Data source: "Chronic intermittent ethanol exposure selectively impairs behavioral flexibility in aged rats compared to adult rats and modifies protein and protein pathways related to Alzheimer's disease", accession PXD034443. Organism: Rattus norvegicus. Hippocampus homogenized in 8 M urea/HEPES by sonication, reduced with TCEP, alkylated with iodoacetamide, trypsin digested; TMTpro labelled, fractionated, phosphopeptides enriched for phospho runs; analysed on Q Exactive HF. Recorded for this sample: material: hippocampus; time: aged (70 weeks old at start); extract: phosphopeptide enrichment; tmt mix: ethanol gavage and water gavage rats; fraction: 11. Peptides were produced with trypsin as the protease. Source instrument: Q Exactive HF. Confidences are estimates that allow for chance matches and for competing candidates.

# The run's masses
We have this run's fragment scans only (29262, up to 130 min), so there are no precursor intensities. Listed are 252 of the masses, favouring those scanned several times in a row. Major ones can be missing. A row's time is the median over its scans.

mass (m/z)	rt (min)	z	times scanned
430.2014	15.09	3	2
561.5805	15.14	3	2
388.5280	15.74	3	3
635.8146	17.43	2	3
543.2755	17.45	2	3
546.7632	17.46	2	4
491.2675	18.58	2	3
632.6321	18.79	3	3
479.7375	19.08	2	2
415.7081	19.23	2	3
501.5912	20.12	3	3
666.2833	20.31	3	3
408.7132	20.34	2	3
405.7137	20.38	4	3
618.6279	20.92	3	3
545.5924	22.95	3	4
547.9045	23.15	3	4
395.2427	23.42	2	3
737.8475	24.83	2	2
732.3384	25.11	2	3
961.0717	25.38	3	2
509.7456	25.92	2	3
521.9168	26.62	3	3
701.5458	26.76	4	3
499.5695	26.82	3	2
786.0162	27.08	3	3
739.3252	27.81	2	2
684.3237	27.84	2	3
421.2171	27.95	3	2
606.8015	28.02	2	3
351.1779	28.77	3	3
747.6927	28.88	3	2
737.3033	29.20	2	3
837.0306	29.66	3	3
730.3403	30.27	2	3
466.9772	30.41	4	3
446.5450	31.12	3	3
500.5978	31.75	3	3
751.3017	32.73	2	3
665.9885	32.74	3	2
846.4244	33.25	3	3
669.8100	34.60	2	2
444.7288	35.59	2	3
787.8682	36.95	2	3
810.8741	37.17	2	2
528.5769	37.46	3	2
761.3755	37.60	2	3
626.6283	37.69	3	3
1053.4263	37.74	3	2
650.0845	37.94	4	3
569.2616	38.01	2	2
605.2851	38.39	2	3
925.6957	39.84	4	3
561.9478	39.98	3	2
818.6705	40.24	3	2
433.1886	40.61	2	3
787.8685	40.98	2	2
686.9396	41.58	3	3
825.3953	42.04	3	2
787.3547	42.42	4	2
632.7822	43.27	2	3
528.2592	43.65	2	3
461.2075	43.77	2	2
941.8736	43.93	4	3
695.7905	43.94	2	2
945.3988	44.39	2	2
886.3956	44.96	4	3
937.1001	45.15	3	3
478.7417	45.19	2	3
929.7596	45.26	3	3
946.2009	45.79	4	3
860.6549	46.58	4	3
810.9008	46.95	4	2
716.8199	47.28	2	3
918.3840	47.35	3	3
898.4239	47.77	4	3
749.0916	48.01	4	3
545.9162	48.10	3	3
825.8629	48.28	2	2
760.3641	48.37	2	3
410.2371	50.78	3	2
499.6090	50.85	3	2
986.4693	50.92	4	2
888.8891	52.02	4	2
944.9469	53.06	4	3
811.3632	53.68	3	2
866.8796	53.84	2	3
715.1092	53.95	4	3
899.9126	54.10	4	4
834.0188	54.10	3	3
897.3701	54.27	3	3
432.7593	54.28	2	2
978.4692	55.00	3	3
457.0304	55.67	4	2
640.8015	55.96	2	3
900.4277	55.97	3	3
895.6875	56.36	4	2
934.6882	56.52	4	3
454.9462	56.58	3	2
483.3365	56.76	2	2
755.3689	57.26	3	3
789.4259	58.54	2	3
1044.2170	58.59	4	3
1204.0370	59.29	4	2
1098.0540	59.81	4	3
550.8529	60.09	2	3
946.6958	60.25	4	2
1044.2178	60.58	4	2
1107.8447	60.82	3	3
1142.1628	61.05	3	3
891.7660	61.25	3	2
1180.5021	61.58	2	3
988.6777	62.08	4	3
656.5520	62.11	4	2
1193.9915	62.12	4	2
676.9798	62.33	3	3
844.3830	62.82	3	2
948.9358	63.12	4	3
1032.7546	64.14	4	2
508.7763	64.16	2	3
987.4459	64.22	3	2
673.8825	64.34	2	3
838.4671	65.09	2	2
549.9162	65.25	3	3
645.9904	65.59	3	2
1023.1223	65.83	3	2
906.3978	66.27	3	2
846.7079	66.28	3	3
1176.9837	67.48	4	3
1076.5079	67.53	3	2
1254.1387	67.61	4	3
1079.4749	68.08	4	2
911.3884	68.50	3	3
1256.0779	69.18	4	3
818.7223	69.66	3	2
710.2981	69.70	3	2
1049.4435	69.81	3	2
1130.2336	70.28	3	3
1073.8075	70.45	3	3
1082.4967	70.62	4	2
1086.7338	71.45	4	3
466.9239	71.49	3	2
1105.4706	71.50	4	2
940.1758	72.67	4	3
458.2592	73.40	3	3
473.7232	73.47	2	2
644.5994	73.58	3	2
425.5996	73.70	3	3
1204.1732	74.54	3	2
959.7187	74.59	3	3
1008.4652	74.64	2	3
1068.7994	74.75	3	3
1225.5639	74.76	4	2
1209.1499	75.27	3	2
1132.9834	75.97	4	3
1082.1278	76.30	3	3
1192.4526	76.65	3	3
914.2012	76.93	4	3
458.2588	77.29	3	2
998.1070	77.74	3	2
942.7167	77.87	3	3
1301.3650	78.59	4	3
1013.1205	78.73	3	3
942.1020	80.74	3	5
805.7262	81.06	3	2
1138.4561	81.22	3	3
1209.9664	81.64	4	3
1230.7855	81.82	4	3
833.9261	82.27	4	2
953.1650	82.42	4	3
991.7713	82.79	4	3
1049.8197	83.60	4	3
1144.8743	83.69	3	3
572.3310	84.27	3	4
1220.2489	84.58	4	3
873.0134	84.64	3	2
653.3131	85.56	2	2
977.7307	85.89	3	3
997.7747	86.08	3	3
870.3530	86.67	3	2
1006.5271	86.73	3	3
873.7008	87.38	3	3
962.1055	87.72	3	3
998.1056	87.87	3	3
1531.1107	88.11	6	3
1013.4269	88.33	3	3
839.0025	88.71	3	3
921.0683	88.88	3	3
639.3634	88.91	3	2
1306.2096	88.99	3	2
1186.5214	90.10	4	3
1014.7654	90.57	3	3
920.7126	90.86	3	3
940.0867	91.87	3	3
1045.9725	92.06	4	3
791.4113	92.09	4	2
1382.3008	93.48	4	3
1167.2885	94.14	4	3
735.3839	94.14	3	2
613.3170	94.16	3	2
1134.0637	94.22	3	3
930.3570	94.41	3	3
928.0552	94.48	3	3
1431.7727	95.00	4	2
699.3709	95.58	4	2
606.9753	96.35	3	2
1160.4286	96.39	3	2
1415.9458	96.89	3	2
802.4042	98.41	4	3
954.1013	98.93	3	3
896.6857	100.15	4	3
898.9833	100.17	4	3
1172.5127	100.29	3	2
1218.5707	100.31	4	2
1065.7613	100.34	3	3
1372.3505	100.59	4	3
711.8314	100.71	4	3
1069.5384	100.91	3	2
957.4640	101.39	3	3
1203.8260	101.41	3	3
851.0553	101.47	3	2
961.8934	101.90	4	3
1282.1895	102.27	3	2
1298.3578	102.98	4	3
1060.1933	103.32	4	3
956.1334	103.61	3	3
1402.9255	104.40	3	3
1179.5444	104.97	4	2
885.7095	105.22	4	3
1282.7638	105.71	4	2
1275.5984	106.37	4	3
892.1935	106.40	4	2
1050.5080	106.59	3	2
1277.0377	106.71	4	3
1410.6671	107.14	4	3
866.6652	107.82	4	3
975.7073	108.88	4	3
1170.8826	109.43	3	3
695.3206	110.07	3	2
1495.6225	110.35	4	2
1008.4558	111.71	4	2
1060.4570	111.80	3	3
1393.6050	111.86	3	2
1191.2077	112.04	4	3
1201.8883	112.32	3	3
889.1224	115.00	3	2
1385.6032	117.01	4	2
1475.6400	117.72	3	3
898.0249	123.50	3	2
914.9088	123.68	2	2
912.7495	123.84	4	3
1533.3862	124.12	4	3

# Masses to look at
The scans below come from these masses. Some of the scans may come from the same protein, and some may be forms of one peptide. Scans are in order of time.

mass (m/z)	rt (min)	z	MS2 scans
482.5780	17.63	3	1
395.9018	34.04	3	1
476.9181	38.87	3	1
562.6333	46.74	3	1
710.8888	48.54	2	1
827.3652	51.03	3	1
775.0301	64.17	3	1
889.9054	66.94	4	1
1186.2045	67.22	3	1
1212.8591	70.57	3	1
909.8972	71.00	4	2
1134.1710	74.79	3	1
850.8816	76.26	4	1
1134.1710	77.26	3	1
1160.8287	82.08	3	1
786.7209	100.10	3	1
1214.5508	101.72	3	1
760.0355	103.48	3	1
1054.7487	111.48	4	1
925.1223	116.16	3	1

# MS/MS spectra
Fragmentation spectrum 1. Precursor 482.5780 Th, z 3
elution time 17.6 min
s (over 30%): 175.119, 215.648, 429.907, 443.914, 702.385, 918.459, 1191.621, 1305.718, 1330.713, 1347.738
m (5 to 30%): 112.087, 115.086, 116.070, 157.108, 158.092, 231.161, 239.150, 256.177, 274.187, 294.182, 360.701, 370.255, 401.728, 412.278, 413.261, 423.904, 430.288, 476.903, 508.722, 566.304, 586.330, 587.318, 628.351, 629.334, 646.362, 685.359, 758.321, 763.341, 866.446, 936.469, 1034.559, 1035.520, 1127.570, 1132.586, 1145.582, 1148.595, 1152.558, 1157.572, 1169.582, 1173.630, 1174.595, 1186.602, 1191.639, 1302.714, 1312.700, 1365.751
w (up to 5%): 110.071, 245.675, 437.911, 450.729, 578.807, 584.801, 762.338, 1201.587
Assignments: 175.119 = y1, 430.288 = y3, 215.648 = y3²⁺, 646.362 = y5, 231.161 = b1²⁺, 508.722 = b6²⁺, 157.108 = y1-H2O, 158.092 = y1-NH3, 412.278 = y3-H2O, 413.261 = y3-NH3, 628.351 = y5-H2O, 629.334 = y5-NH3, 294.182 = b3-H3PO4²⁺, 702.385 = b4-H3PO4, 918.459 = b6-H3PO4, 1173.630 = b8-H3PO4, 587.318 = b8-H3PO4²⁺, 476.903 = p-NH3³⁺, 112.087 = imm(R-NH3)
Ranking:
- (+304.21)-RGS(+79.97)DTDVRR: confident, 98%

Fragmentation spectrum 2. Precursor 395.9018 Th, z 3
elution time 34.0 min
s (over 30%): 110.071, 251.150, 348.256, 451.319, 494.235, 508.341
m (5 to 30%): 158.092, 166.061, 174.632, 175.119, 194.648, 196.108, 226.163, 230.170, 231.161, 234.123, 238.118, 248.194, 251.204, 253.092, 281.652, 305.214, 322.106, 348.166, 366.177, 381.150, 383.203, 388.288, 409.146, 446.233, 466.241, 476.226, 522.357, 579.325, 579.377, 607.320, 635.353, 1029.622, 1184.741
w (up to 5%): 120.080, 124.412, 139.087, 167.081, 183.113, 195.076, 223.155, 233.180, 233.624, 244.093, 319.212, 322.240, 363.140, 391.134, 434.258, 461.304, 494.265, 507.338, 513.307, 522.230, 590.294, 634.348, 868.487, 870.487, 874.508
Assignments: 451.319 = y1, 226.163 = y1²⁺, 508.341 = y2, 383.203 = b3, 366.177 = b3-NH3, 305.214 = whole tag
Ranking:
- (+42.01)-SRPPPTGK(+304.21): fairly confident, 85%
- anything else: doubtful, 15%

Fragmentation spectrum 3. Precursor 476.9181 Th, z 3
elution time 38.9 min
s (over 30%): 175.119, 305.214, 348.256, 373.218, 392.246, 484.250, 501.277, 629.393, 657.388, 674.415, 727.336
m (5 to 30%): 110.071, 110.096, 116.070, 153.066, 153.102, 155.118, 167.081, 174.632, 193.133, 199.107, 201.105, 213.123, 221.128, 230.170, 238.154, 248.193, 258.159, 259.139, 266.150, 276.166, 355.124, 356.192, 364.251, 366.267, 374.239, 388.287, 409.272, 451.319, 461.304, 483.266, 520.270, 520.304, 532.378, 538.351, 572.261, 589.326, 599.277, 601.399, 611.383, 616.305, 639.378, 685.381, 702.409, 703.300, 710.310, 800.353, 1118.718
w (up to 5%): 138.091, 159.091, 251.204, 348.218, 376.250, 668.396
Assignments: -
Ranking: no confident match

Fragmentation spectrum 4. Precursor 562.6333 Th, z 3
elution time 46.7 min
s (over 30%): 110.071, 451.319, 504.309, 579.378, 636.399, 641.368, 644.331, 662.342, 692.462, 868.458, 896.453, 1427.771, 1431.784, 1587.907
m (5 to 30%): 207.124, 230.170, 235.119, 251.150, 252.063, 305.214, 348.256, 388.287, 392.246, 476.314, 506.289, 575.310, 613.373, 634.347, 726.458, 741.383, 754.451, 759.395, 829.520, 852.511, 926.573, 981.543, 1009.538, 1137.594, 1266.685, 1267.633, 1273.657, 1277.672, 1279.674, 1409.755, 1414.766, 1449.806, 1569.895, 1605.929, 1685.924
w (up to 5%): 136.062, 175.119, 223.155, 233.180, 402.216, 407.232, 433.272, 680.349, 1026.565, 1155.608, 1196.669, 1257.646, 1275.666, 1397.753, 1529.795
Assignments: 451.319 = y1, 579.378 = y2, 692.462 = y3, 829.520 = y4, 926.573 = y5, 392.246 = b1, 506.289 = b2, 1196.669 = y8-H3PO4, 575.310 = b3-H3PO4, 662.342 = b4-H3PO4, 759.395 = b5-H3PO4, 896.453 = b6-H3PO4, 1009.538 = b7-H3PO4, 1137.594 = b8-H3PO4, 110.071 = imm(H), 305.214 = whole tag
Ranking:
- (+304.21)-SNS(+79.97)SPHLQK(+304.21): leaning, 70%
- (+304.21)-SNSS(+79.97)PHLQK(+304.21): doubtful, 30%

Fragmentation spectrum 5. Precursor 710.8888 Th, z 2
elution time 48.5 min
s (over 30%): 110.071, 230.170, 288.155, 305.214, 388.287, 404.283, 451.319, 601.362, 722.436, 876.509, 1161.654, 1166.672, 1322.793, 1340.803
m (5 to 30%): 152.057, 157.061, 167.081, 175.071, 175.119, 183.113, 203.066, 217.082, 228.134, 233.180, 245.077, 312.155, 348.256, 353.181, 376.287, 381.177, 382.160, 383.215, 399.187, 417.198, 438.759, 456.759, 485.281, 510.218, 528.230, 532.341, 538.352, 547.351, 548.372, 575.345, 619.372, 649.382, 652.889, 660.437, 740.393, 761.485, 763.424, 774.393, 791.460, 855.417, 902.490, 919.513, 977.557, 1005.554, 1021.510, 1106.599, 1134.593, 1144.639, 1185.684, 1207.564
Assignments: 451.319 = y1, 538.352 = y2, 722.436 = y4, 404.283 = b1, 532.341 = b2, 791.460 = y5-H3PO4, 919.513 = y6-H3PO4, 601.362 = b3-H3PO4, 376.287 = a1, 305.214 = whole tag
Ranking:
- (+304.21)-VQS(+79.97)PSSK(+304.21): leaning, 80%
- anything else: doubtful, 20%

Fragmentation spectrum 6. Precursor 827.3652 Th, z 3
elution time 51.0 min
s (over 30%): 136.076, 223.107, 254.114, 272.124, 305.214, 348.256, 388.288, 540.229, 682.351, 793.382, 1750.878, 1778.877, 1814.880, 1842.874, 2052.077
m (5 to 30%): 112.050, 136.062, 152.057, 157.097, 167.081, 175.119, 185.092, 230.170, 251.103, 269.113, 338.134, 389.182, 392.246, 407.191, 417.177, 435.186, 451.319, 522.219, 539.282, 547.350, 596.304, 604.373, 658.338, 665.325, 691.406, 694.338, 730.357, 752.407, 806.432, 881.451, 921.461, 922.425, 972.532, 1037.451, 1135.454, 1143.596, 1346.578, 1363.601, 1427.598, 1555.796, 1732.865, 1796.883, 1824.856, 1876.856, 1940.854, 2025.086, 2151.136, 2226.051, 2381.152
Assignments: 269.113 = y2, 540.229 = y5, 972.532 = y6, 1143.596 = y8, 392.246 = b1, 539.282 = b2, 596.304 = b3, 1940.854 = b12, 251.103 = y2-H2O, 338.134 = y3-H2O, 522.219 = y5-H2O, 665.325 = b4-H3PO4, 793.382 = b5-H3PO4, 922.425 = b6-H3PO4, 1037.451 = b7-H3PO4, 1842.874 = b12-H3PO4, 1876.856 = b12-CH4SO, 254.114 = internal-PSS-H2O, 272.124 = internal-PSS, 435.186 = internal-PSSY, 604.373 = internal-GNK(+304.21), 691.406 = internal-SGNK(+304.21), 136.076 = imm(Y), 305.214 = whole tag
Ranking:
- (+304.21)-SM(+15.99)GS(+79.97)QEDDSGNK(+304.21)PSSYS: confident, 99%

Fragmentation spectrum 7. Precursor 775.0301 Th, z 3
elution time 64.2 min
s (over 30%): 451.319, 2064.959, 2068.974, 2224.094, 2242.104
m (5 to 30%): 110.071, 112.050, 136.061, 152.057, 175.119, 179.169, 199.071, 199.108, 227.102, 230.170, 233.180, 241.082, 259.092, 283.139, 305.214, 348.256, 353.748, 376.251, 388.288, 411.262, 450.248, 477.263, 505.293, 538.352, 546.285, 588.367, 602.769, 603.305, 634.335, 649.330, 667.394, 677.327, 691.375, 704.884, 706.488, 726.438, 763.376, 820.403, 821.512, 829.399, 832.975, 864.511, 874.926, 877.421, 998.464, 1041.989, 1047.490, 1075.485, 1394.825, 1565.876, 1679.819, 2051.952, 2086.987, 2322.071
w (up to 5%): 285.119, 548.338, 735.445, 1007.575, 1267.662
Assignments: 175.119 = y1, 706.488 = y3, 353.748 = y3²⁺, 821.512 = y4, 411.262 = y4²⁺, 1007.575 = y6, 1267.662 = y8, 634.335 = y8²⁺, 763.376 = y10²⁺, 1679.819 = y12, 477.263 = b2, 874.926 = y13-H3PO4²⁺, 546.285 = b3-H3PO4, 603.305 = b4-H3PO4, 829.399 = b6-H3PO4, 305.214 = whole tag
Ranking:
- (+304.21)-GDS(+79.97)GPEEEMADDK(+304.21)VR: confident, 99%

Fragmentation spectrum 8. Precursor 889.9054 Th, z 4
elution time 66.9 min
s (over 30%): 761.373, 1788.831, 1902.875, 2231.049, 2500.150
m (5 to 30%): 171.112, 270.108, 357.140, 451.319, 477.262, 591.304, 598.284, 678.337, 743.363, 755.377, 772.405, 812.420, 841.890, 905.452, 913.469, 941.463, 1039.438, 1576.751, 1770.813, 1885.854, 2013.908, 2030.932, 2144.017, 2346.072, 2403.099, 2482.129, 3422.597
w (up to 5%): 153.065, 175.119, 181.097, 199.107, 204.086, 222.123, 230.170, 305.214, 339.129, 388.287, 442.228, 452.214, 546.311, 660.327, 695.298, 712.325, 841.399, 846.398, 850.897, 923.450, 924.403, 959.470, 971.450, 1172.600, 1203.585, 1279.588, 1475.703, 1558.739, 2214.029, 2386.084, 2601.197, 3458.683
Assignments: 175.119 = y1, 546.311 = y4, 772.405 = y6, 1172.600 = y10, 1475.703 = y13, 1576.751 = y14, 846.398 = y15²⁺, 1788.831 = y16, 1902.875 = y17, 2030.932 = y18, 2144.017 = y19, 2231.049 = y20, 2346.072 = y21, 2403.099 = y22, 2500.150 = y23, 2601.197 = y24, 477.262 = b2, 591.304 = b4, 678.337 = b5, 755.377 = y6-NH3, 971.450 = y8-NH3, 1558.739 = y14-H2O, 1770.813 = y16-H2O, 1885.854 = y17-NH3, 2013.908 = y18-NH3, 2214.029 = y20-NH3, 2386.084 = y22-NH3, 2482.129 = y23-H2O, 660.327 = b5-H2O, 761.373 = b6-H3PO4, 959.470 = b8-H3PO4, 1039.438 = b8-H2O, 171.112 = internal-PT-CO, 181.097 = internal-PT-H2O, 199.107 = internal-PT, 270.108 = internal-PGD, 357.140 = internal-PGDS, 598.284 = internal-PGDSLQ, 305.214 = whole tag
Ranking:
- (+304.21)-GDGGST(+79.97)PTPGDSLQNPDTSSEALSEPESQRR: fairly confident, 95%

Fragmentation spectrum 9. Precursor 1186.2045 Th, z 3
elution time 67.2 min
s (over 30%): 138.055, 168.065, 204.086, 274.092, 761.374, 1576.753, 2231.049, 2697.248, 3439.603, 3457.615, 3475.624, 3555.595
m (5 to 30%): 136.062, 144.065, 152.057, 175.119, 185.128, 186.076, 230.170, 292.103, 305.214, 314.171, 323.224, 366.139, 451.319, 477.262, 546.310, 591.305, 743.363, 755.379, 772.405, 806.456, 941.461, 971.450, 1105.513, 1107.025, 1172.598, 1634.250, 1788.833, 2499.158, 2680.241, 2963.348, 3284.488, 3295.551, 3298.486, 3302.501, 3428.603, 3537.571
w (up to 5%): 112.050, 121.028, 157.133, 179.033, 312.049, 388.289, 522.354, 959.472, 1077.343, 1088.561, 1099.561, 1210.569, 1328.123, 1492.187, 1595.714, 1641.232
Assignments: 175.119 = y1, 546.310 = y4, 772.405 = y6, 1172.598 = y10, 1576.753 = y14, 1788.833 = y16, 2231.049 = y20, 477.262 = b2, 591.305 = b4, 755.379 = y6-NH3, 971.450 = y8-NH3, 1107.025 = y20-H2O²⁺, 2680.241 = y25-H2O, 761.374 = b6-H3PO4, 959.472 = b8-H3PO4, 3284.488 = b30-H3PO4, 314.171 = internal-EAL, 305.214 = whole tag
Ranking:
- (+304.21)-GDGGST(+79.97)PTPGDSLQNPDTSSEALSEPESQRR: tentative, 45%
- (+304.21)-GDGGS(+79.97)TPTPGDSLQNPDTSSEALSEPESQRR: doubtful, 20%
- (+304.21)-GDGGSTPTPGDS(+79.97)LQNPDTSSEALSEPESQRR: doubtful, 15%
- (+304.21)-GDGGSTPT(+79.97)PGDSLQNPDTSSEALSEPESQRR: doubtful, 10%

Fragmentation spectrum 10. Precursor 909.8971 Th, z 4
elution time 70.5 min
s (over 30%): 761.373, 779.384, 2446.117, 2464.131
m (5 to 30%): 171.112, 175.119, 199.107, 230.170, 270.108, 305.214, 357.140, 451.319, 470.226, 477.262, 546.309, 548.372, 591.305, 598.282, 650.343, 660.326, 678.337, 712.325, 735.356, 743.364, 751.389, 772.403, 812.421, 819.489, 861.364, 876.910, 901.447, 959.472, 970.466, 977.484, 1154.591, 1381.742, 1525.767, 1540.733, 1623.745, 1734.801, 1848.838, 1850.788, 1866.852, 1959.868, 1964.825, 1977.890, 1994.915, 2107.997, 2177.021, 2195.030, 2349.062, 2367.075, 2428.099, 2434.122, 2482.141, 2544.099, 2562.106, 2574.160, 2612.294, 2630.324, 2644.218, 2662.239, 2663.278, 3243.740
Assignments: 175.119 = y1, 546.309 = y4, 772.403 = y6, 901.447 = y7, 477.262 = b2, 591.305 = b4, 678.337 = b5, 779.384 = b6, 977.484 = b8, 970.466 = y8-H3PO4, 1154.591 = y10-H3PO4, 1850.788 = y16-H3PO4, 1964.825 = y17-H3PO4, 2562.106 = y23-H3PO4, 660.326 = b5-H2O, 761.373 = b6-H2O, 959.472 = b8-H2O, 650.343 = a5, 751.389 = a6, 270.108 = internal-PGD, 357.140 = internal-PGDS, 470.226 = internal-PGDSL, 598.282 = internal-PGDSLQ, 305.214 = whole tag
Ranking:
- (+304.21)-GDGGSTPTPGDSLQNPDTSS(+79.97)EALS(+79.97)EPESQRR: tentative, 40%
- (+304.21)-GDGGSTPTPGDSLQNPDTS(+79.97)SEALS(+79.97)EPESQRR: doubtful, 25%
- (+304.21)-GDGGSTPTPGDSLQNPDT(+79.97)SSEALS(+79.97)EPESQRR: doubtful, 15%
- (+304.21)-GDGGSTPTPGDS(+79.97)LQNPDTSSEALS(+79.97)EPESQRR: doubtful, 5%
- anything else: doubtful, 15%

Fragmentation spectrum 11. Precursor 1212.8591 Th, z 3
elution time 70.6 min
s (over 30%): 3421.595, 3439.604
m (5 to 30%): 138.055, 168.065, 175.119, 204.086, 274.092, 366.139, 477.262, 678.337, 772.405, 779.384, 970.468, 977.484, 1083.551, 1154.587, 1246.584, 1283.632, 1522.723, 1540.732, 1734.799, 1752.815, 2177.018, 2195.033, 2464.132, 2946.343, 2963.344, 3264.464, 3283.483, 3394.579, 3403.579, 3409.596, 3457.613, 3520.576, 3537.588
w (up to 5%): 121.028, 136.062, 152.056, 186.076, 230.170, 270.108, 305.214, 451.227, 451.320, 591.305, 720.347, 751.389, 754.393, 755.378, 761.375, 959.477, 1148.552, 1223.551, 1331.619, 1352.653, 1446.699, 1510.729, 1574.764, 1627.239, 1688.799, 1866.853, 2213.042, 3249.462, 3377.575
Relative to scan 8, the neutral mass is about 79.96 Da heavier. Shared peaks include that scan's b2, b4, b5, y1 and y6.
Assignments: 175.119 = y1, 772.405 = y6, 451.227 = y7²⁺, 477.262 = b2, 591.305 = b4, 678.337 = b5, 779.384 = b6, 977.484 = b8, 1246.584 = b11, 1446.699 = b13, 1574.764 = b14, 1688.799 = b15, 754.393 = y6-H2O, 755.378 = y6-NH3, 970.468 = y8-H3PO4, 1083.551 = y9-H3PO4, 1154.587 = y10-H3PO4, 1283.632 = y11-H3PO4, 761.375 = b6-H2O, 959.477 = b8-H2O, 751.389 = a6, 270.108 = internal-PGD, 305.214 = whole tag
Ranking:
- (+304.21)-GDGGSTPTPGDSLQNPDTSS(+79.97)EALS(+79.97)EPESQRR: tentative, 50%
- (+304.21)-GDGGSTPTPGDSLQNPDTS(+79.97)SEALS(+79.97)EPESQRR: doubtful, 30%
- (+304.21)-GDGGSTPTPGDSLQNPDT(+79.97)SSEALS(+79.97)EPESQRR: doubtful, 15%

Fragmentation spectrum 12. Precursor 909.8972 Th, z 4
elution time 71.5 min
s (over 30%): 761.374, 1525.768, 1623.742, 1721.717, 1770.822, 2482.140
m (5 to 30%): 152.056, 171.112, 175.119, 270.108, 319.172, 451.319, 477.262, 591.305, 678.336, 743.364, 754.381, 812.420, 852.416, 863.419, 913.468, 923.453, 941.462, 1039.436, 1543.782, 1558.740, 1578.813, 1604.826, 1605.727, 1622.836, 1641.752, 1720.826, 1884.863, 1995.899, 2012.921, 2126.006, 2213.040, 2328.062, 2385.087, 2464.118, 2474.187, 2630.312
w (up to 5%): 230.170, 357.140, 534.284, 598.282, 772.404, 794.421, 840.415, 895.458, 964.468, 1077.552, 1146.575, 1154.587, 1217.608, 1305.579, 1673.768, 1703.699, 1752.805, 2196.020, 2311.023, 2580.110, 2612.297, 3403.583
Assignments: 175.119 = y1, 772.404 = y6, 2311.023 = y20, 2580.110 = y23, 477.262 = b2, 534.284 = b3, 591.305 = b4, 678.336 = b5, 1154.587 = y10-H3PO4, 1558.740 = y14-H3PO4, 1673.768 = y15-H3PO4, 1770.822 = y16-H3PO4, 1884.863 = y17-H3PO4, 2012.921 = y18-H3PO4, 2126.006 = y19-H3PO4, 2213.040 = y20-H3PO4, 2328.062 = y21-H3PO4, 2385.087 = y22-H3PO4, 2482.140 = y23-H3PO4, 761.374 = b6-H3PO4, 1039.436 = b8-H2O, 270.108 = internal-PGD, 357.140 = internal-PGDS, 598.282 = internal-PGDSLQ
Ranking:
- (+304.21)-GDGGST(+79.97)PTPGDSLQNPDTSSEALS(+79.97)EPESQRR: tentative, 45%
- (+304.21)-GDGGST(+79.97)PTPGDSLQNPDTSSEALSEPES(+79.97)QRR: doubtful, 20%
- (+304.21)-GDGGST(+79.97)PTPGDSLQNPDTS(+79.97)SEALSEPESQRR: doubtful, 10%
- (+304.21)-GDGGST(+79.97)PTPGDSLQNPDTSS(+79.97)EALSEPESQRR: doubtful, 5%
- anything else: doubtful, 20%

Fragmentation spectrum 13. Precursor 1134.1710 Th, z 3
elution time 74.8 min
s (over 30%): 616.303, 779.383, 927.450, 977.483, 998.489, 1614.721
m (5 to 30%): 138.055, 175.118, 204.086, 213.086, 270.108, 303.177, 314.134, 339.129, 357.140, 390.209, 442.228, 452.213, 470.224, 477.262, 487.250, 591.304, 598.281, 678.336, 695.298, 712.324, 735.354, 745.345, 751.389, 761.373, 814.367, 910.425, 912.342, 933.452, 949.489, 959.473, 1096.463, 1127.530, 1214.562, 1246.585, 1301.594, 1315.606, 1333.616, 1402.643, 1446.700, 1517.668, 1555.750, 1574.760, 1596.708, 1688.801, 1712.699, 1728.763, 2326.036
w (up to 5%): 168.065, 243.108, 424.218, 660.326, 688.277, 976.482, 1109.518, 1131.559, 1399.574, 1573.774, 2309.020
Compared with scan 8, this peptide measures about 156.10 Da lighter. Shared peaks include scan 8's b2, b4, b5 and y1. Moved by the same mass: scan 8's y4 to 390.209 (y3 here), y6 to 616.303 (y5 here).
Assignments: 175.118 = y1, 303.177 = y2, 390.209 = y3, 616.303 = y5, 745.345 = y6, 912.342 = y7, 1096.463 = y9, 1399.574 = y12, 1712.699 = y15, 477.262 = b2, 591.304 = b4, 678.336 = b5, 779.383 = b6, 977.483 = b8, 1131.559 = b10, 1246.585 = b11, 1333.616 = b12, 1446.700 = b13, 1574.760 = b14, 1688.801 = b15, 814.367 = y7-H3PO4, 927.450 = y8-H3PO4, 998.489 = y9-H3PO4, 1127.530 = y10-H3PO4, 1214.562 = y11-H3PO4, 1301.594 = y12-H3PO4, 1402.643 = y13-H3PO4, 1517.668 = y14-H3PO4, 1614.721 = y15-H3PO4, 1728.763 = y16-H3PO4, 2326.036 = y22-H3PO4, 660.326 = b5-H2O, 761.373 = b6-H2O, 959.473 = b8-H2O, 1315.606 = b12-H2O, 751.389 = a6, 949.489 = a8, 213.086 = internal-PD, 243.108 = internal-QN, 270.108 = internal-PGD, 314.134 = internal-PDT, 357.140 = internal-PGDS, 470.224 = internal-PGDSL, 598.281 = internal-PGDSLQ
Ranking:
- (+304.21)-GDGGSTPTPGDSLQNPDTSSEALS(+79.97)EPESQR: confident, 99%

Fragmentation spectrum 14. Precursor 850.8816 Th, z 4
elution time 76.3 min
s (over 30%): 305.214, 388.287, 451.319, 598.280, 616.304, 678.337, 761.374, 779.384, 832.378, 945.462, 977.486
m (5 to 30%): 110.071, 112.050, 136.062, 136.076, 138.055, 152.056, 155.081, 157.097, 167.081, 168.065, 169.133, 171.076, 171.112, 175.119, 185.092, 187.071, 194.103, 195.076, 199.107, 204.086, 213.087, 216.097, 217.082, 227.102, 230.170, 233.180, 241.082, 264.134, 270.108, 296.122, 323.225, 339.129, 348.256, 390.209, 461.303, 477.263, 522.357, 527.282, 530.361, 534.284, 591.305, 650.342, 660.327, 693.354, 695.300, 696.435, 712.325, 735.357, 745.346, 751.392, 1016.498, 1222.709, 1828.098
Assignments: 175.119 = y1, 390.209 = y3, 616.304 = y5, 745.346 = y6, 832.378 = y7, 945.462 = y8, 1016.498 = y9, 477.263 = b2, 534.284 = b3, 591.305 = b4, 678.337 = b5, 779.384 = b6, 977.486 = b8, 660.327 = b5-H2O, 761.374 = b6-H2O, 650.342 = a5, 751.392 = a6, 270.108 = internal-PGD, 305.214 = whole tag
Ranking:
- (+304.21)-GDGGSTPTPGDS(+79.97)LQNPDTSSEALSEPESQR: tentative, 40%
- (+304.21)-GDGGSTPTPGDSLQNPDTS(+79.97)SEALSEPESQR: doubtful, 15%
- (+304.21)-GDGGSTPTPGDSLQNPDTSS(+79.97)EALSEPESQR: doubtful, 15%
- (+304.21)-GDGGSTPTPGDSLQNPDT(+79.97)SSEALSEPESQR: doubtful, 10%
- anything else: doubtful, 20%

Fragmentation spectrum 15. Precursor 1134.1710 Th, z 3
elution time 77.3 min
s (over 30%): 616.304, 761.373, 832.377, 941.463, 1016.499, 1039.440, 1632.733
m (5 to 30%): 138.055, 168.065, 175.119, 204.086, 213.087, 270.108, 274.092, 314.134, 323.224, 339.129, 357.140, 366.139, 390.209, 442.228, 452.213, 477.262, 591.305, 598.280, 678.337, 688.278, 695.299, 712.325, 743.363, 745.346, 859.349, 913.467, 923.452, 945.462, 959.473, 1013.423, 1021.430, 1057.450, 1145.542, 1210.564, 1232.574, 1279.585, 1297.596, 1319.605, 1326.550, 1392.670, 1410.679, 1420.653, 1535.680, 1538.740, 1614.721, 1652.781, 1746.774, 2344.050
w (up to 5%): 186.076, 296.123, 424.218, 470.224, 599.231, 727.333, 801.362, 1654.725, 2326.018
Same precursor as scan 13, but 2 min later. A modification may sit on another residue here, which would move the fragments between the two sites. The peaks in common include that scan's b2, b4, b5, y1, y3, y5 and y6.
Assignments: 175.119 = y1, 390.209 = y3, 616.304 = y5, 745.346 = y6, 832.377 = y7, 945.462 = y8, 1016.499 = y9, 1145.542 = y10, 1232.574 = y11, 1319.605 = y12, 1420.653 = y13, 1535.680 = y14, 1632.733 = y15, 1746.774 = y16, 2344.050 = y22, 477.262 = b2, 591.305 = b4, 678.337 = b5, 859.349 = b6, 1057.450 = b8, 1326.550 = b11, 1654.725 = b14, 727.333 = y6-H2O, 1614.721 = y15-H2O, 761.373 = b6-H3PO4, 959.473 = b8-H3PO4, 1039.440 = b8-H2O, 213.087 = internal-PD, 270.108 = internal-PGD, 296.123 = internal-PDT-H2O, 314.134 = internal-PDT, 357.140 = internal-PGDS, 470.224 = internal-PGDSL, 598.280 = internal-PGDSLQ
Ranking:
- (+304.21)-GDGGST(+79.97)PTPGDSLQNPDTSSEALSEPESQR: fairly confident, 95%

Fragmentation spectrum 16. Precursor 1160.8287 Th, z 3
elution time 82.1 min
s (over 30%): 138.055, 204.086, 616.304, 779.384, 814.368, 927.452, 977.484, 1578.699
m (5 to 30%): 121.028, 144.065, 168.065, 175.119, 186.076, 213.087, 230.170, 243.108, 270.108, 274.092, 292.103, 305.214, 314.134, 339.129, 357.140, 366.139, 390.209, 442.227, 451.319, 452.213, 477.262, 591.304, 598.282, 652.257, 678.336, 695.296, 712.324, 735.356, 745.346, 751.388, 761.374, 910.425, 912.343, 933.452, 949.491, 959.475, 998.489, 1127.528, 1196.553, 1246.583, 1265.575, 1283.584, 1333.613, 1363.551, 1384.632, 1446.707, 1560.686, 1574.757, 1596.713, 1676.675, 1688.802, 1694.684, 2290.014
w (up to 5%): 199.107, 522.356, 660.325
Assignments: 175.119 = y1, 390.209 = y3, 616.304 = y5, 745.346 = y6, 912.343 = y7, 477.262 = b2, 591.304 = b4, 678.336 = b5, 779.384 = b6, 977.484 = b8, 1246.583 = b11, 1333.613 = b12, 1446.707 = b13, 1574.757 = b14, 1688.802 = b15, 814.368 = y7-H3PO4, 927.452 = y8-H3PO4, 998.489 = y9-H3PO4, 1127.528 = y10-H3PO4, 1694.684 = y15-H3PO4, 660.325 = b5-H2O, 761.374 = b6-H2O, 959.475 = b8-H2O, 751.388 = a6, 949.491 = a8, 199.107 = internal-TP, 213.087 = internal-PD, 243.108 = internal-QN, 270.108 = internal-PGD, 314.134 = internal-PDT, 357.140 = internal-PGDS, 598.282 = internal-PGDSLQ, 305.214 = whole tag
Ranking:
- (+304.21)-GDGGSTPTPGDSLQNPDTSS(+79.97)EALS(+79.97)EPESQR: tentative, 45%
- (+304.21)-GDGGSTPTPGDSLQNPDTS(+79.97)SEALS(+79.97)EPESQR: doubtful, 35%
- (+304.21)-GDGGSTPTPGDSLQNPDT(+79.97)SSEALS(+79.97)EPESQR: doubtful, 20%

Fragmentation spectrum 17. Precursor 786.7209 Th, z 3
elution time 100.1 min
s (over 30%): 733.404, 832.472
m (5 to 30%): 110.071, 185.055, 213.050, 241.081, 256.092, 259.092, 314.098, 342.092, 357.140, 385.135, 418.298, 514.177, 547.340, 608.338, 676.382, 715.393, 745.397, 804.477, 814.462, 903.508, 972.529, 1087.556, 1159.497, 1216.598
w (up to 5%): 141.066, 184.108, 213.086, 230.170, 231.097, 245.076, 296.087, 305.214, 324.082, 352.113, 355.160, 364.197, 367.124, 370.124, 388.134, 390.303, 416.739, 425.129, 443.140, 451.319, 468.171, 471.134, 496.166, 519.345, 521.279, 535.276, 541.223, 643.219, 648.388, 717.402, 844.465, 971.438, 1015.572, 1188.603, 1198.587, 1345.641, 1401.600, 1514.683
Assignments: 971.438 = y8, 1159.497 = y10, 1401.600 = y12, 1514.683 = y13, 608.338 = b3, 745.397 = b4, 844.465 = b5, 364.197 = b4-H2O²⁺, 717.402 = a4, 110.071 = imm(H), 305.214 = whole tag
Ranking:
- (+304.21)-AMTHVINQGMAMYWGTSR: fairly confident, 90%

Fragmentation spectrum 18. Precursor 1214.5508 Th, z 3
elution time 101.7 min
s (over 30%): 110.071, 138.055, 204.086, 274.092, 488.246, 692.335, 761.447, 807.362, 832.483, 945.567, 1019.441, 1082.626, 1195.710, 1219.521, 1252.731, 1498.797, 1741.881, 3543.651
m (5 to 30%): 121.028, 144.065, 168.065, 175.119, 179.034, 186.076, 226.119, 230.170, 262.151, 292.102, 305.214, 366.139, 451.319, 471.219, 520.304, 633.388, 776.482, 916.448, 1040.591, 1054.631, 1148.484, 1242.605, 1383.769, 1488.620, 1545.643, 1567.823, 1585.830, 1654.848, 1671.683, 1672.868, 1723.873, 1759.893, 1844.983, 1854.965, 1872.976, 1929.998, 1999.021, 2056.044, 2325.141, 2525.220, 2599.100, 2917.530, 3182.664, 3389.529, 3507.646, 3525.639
Assignments: 175.119 = y1, 262.151 = y2, 488.246 = y4, 692.335 = y6, 807.362 = y7, 1019.441 = y9, 1148.484 = y10, 1219.521 = y11, 1488.620 = y14, 1545.643 = y15, 520.304 = b2, 633.388 = b3, 761.447 = b4, 832.483 = b5, 945.567 = b6, 1082.626 = b7, 1195.710 = b8, 1252.731 = b9, 1383.769 = b10, 1498.797 = b11, 1585.830 = b12, 1672.868 = b13, 1759.893 = b14, 1872.976 = b15, 1929.998 = b16, 471.219 = y4-NH3, 1671.683 = y17-H3PO4, 2599.100 = y26-H3PO4, 1567.823 = b12-H2O, 1654.848 = b13-H2O, 1741.881 = b14-H2O, 1854.965 = b15-H2O, 1999.021 = b17-H3PO4, 2056.044 = b18-H3PO4, 2325.141 = b21-H3PO4, 2525.220 = b23-H3PO4, 1054.631 = a7, 1844.983 = a15, 110.071 = imm(H), 305.214 = whole tag
Ranking:
- (+304.21)-SQLQALHIGMDSSSIGS(+79.97)GPGDAEPDDGFPESR: confident, 99%

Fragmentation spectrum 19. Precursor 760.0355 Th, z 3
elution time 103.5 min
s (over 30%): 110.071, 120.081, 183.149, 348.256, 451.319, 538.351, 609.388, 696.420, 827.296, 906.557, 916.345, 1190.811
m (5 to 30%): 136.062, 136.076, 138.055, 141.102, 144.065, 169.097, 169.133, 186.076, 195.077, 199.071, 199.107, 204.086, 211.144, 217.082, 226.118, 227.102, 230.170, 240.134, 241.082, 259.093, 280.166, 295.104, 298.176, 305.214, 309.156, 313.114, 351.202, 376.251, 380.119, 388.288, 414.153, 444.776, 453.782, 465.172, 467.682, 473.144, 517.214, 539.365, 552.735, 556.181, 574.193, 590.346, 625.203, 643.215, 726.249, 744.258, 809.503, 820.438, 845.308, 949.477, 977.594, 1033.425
Assignments: 451.319 = y1, 538.351 = y2, 609.388 = y3, 696.420 = y4, 809.503 = y5, 906.557 = y6, 453.782 = y6²⁺, 977.594 = y7, 444.776 = y6-H2O²⁺, 199.071 = b2-H3PO4, 313.114 = b3-H3PO4, 473.144 = b4-H3PO4, 574.193 = b5-H3PO4, 1033.425 = b10-H3PO4, 280.166 = internal-PLS-H2O, 298.176 = internal-PLS, 305.214 = whole tag
Ranking:
- (+42.01)-S(+79.97)SNC(+57.02)TSTTAVAVAPLSASK(+304.21): tentative, 45%
- (+42.01)-SS(+79.97)NC(+57.02)TSTTAVAVAPLSASK(+304.21): doubtful, 30%
- (+42.01)-SSNC(+57.02)T(+79.97)STTAVAVAPLSASK(+304.21): doubtful, 5%
- (+42.01)-SSNC(+57.02)TS(+79.97)TTAVAVAPLSASK(+304.21): doubtful, 5%

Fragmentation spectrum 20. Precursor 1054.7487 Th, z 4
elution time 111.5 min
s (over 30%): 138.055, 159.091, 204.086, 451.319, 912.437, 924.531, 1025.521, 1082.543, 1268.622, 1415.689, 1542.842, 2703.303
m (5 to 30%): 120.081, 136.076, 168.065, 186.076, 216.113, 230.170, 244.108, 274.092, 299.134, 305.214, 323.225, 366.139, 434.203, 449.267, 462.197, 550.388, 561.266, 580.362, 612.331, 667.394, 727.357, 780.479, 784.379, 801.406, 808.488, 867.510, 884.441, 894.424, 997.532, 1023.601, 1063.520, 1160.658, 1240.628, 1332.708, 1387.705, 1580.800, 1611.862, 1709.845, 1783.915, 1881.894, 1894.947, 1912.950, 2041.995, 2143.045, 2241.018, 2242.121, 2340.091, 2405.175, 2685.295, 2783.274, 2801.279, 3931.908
Assignments: 451.319 = y1, 580.362 = y2, 667.394 = y3, 780.479 = y4, 867.510 = y5, 924.531 = y6, 1023.601 = y7, 1160.658 = y8, 1332.708 = y10, 1542.842 = y12, 1709.845 = y13, 1881.894 = y15, 2241.018 = y18, 2340.091 = y19, 2801.279 = y23, 449.267 = b2, 612.331 = b3, 727.357 = b4, 784.379 = b5, 912.437 = b6, 1025.521 = b7, 1082.543 = b8, 1268.622 = b9, 1415.689 = b10, 1611.862 = y13-H3PO4, 1783.915 = y15-H3PO4, 1912.950 = y16-H3PO4, 2041.995 = y17-H3PO4, 2143.045 = y18-H3PO4, 2242.121 = y19-H3PO4, 2405.175 = y20-H3PO4, 2703.303 = y23-H3PO4, 2783.274 = y23-H2O, 894.424 = b6-H2O, 884.441 = a6, 997.532 = a7, 1240.628 = a9, 216.113 = internal-GW-CO, 244.108 = internal-GW, 299.134 = internal-PSN, 462.197 = internal-PSNY, 561.266 = internal-PSNYV, 120.081 = imm(F), 136.076 = imm(Y), 159.091 = imm(W), 305.214 = whole tag
Ranking:
- (+304.21)-GSYN(+0.98)GQIGWFPSNYVTEEGDS(+79.97)PLGDHVGSLSEK(+304.21): fairly confident, 90%

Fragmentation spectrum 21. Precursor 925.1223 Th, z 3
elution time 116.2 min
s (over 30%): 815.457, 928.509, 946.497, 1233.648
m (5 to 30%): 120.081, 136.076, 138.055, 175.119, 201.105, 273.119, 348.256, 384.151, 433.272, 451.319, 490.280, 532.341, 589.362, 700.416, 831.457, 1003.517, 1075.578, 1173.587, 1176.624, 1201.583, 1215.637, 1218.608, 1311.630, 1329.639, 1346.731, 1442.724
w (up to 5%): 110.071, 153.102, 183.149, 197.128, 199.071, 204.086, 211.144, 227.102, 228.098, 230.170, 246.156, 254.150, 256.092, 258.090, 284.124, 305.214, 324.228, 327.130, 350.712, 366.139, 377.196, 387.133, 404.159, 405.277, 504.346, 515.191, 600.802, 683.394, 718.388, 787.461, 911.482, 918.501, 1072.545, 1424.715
Assignments: 175.119 = y1, 246.156 = y2, 377.196 = y3, 490.280 = y4, 700.416 = y6, 350.712 = y6²⁺, 831.457 = y7, 928.509 = y8, 1075.578 = y9, 1176.624 = y10, 1233.648 = y11, 1346.731 = y12, 433.272 = b1, 532.341 = b2, 589.362 = b3, 815.457 = b5, 946.497 = b6, 1003.517 = b7, 683.394 = y6-NH3, 911.482 = y8-NH3, 1215.637 = y11-H2O, 1072.545 = b8-H3PO4, 1201.583 = b9-H3PO4, 1329.639 = b10-H3PO4, 1442.724 = b11-H3PO4, 405.277 = a1, 504.346 = a2, 787.461 = a5, 918.501 = a6, 183.149 = internal-PI-CO, 211.144 = internal-PI, 227.102 = internal-PE, 254.150 = internal-VGP, 284.124 = internal-GPE, 324.228 = internal-PIL, 120.081 = imm(F), 305.214 = whole tag
Ranking:
- (+304.21)-QVGPEMGS(+79.97)EQLGTFPMPILMAR: confident, 99%

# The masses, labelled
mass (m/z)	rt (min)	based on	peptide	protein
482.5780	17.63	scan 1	(+304.21)-RGS(+79.97)DTDVRR	Rock2
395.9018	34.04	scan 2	(+42.01)-SRPPPTGK(+304.21)	Rock2
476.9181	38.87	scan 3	unknown	-
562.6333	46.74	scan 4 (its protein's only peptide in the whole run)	(+304.21)-SNS(+79.97)SPHLQK(+304.21) (site uncertain)	Arhgef4 (rests on one peptide)
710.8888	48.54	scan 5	(+304.21)-VQS(+79.97)PSSK(+304.21) (uncertain)	Miga2, if the peptide is right
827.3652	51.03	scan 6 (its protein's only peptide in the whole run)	(+304.21)-SM(+15.99)GS(+79.97)QEDDSGNK(+304.21)PSSYS	Cops3 (rests on one peptide)
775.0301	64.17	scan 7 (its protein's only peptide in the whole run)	(+304.21)-GDS(+79.97)GPEEEMADDK(+304.21)VR	Ank3 (or a close relative) (rests on one peptide)
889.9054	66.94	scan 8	(+304.21)-GDGGST(+79.97)PTPGDSLQNPDTSSEALSEPESQRR	Miga2
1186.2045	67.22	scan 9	(+304.21)-GDGGST(+79.97)PTPGDSLQNPDTSSEALSEPESQRR (site uncertain)	Miga2
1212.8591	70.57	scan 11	(+304.21)-GDGGSTPTPGDSLQNPDTSS(+79.97)EALS(+79.97)EPESQRR (site uncertain)	Miga2
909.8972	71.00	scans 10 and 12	(+304.21)-GDGGST(+79.97)PTPGDSLQNPDTSSEALS(+79.97)EPESQRR (site uncertain)	Miga2
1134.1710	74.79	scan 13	(+304.21)-GDGGSTPTPGDSLQNPDTSSEALS(+79.97)EPESQR	Miga2
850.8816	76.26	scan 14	(+304.21)-GDGGSTPTPGDS(+79.97)LQNPDTSSEALSEPESQR (site uncertain)	Miga2
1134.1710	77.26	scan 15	(+304.21)-GDGGST(+79.97)PTPGDSLQNPDTSSEALSEPESQR	Miga2
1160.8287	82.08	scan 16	(+304.21)-GDGGSTPTPGDSLQNPDTSS(+79.97)EALS(+79.97)EPESQR (site uncertain)	Miga2
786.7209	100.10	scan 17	(+304.21)-AMTHVINQGMAMYWGTSR	Kcnab2 (or a close relative)
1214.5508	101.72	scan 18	(+304.21)-SQLQALHIGMDSSSIGS(+79.97)GPGDAEPDDGFPESR	Rock2
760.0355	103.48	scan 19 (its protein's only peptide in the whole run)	(+42.01)-S(+79.97)SNC(+57.02)TSTTAVAVAPLSASK(+304.21) (site uncertain)	Pip4k2b (rests on one peptide)
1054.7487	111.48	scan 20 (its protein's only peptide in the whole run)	(+304.21)-GSYN(+0.98)GQIGWFPSNYVTEEGDS(+79.97)PLGDHVGSLSEK(+304.21)	Nck1 (rests on one peptide)
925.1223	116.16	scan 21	(+304.21)-QVGPEMGS(+79.97)EQLGTFPMPILMAR	Miga2

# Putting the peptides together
- Scans 1, 2 and 18: 3 peptides of Rho-associated protein kinase 2 (Rock2, Q62868). These scans cover residues 2-9, 1050-1058 and 1121-1152 of its 1388 residues.
- Scans 8, 9, 10, 11, 12, 13, 14, 15, 16 and 21: 3 peptides of Mitoguardin 2 (Miga2, A6JTY1). These scans cover residues 74-95 and 201-231 of its 593 residues. Scan 5 may belong here too.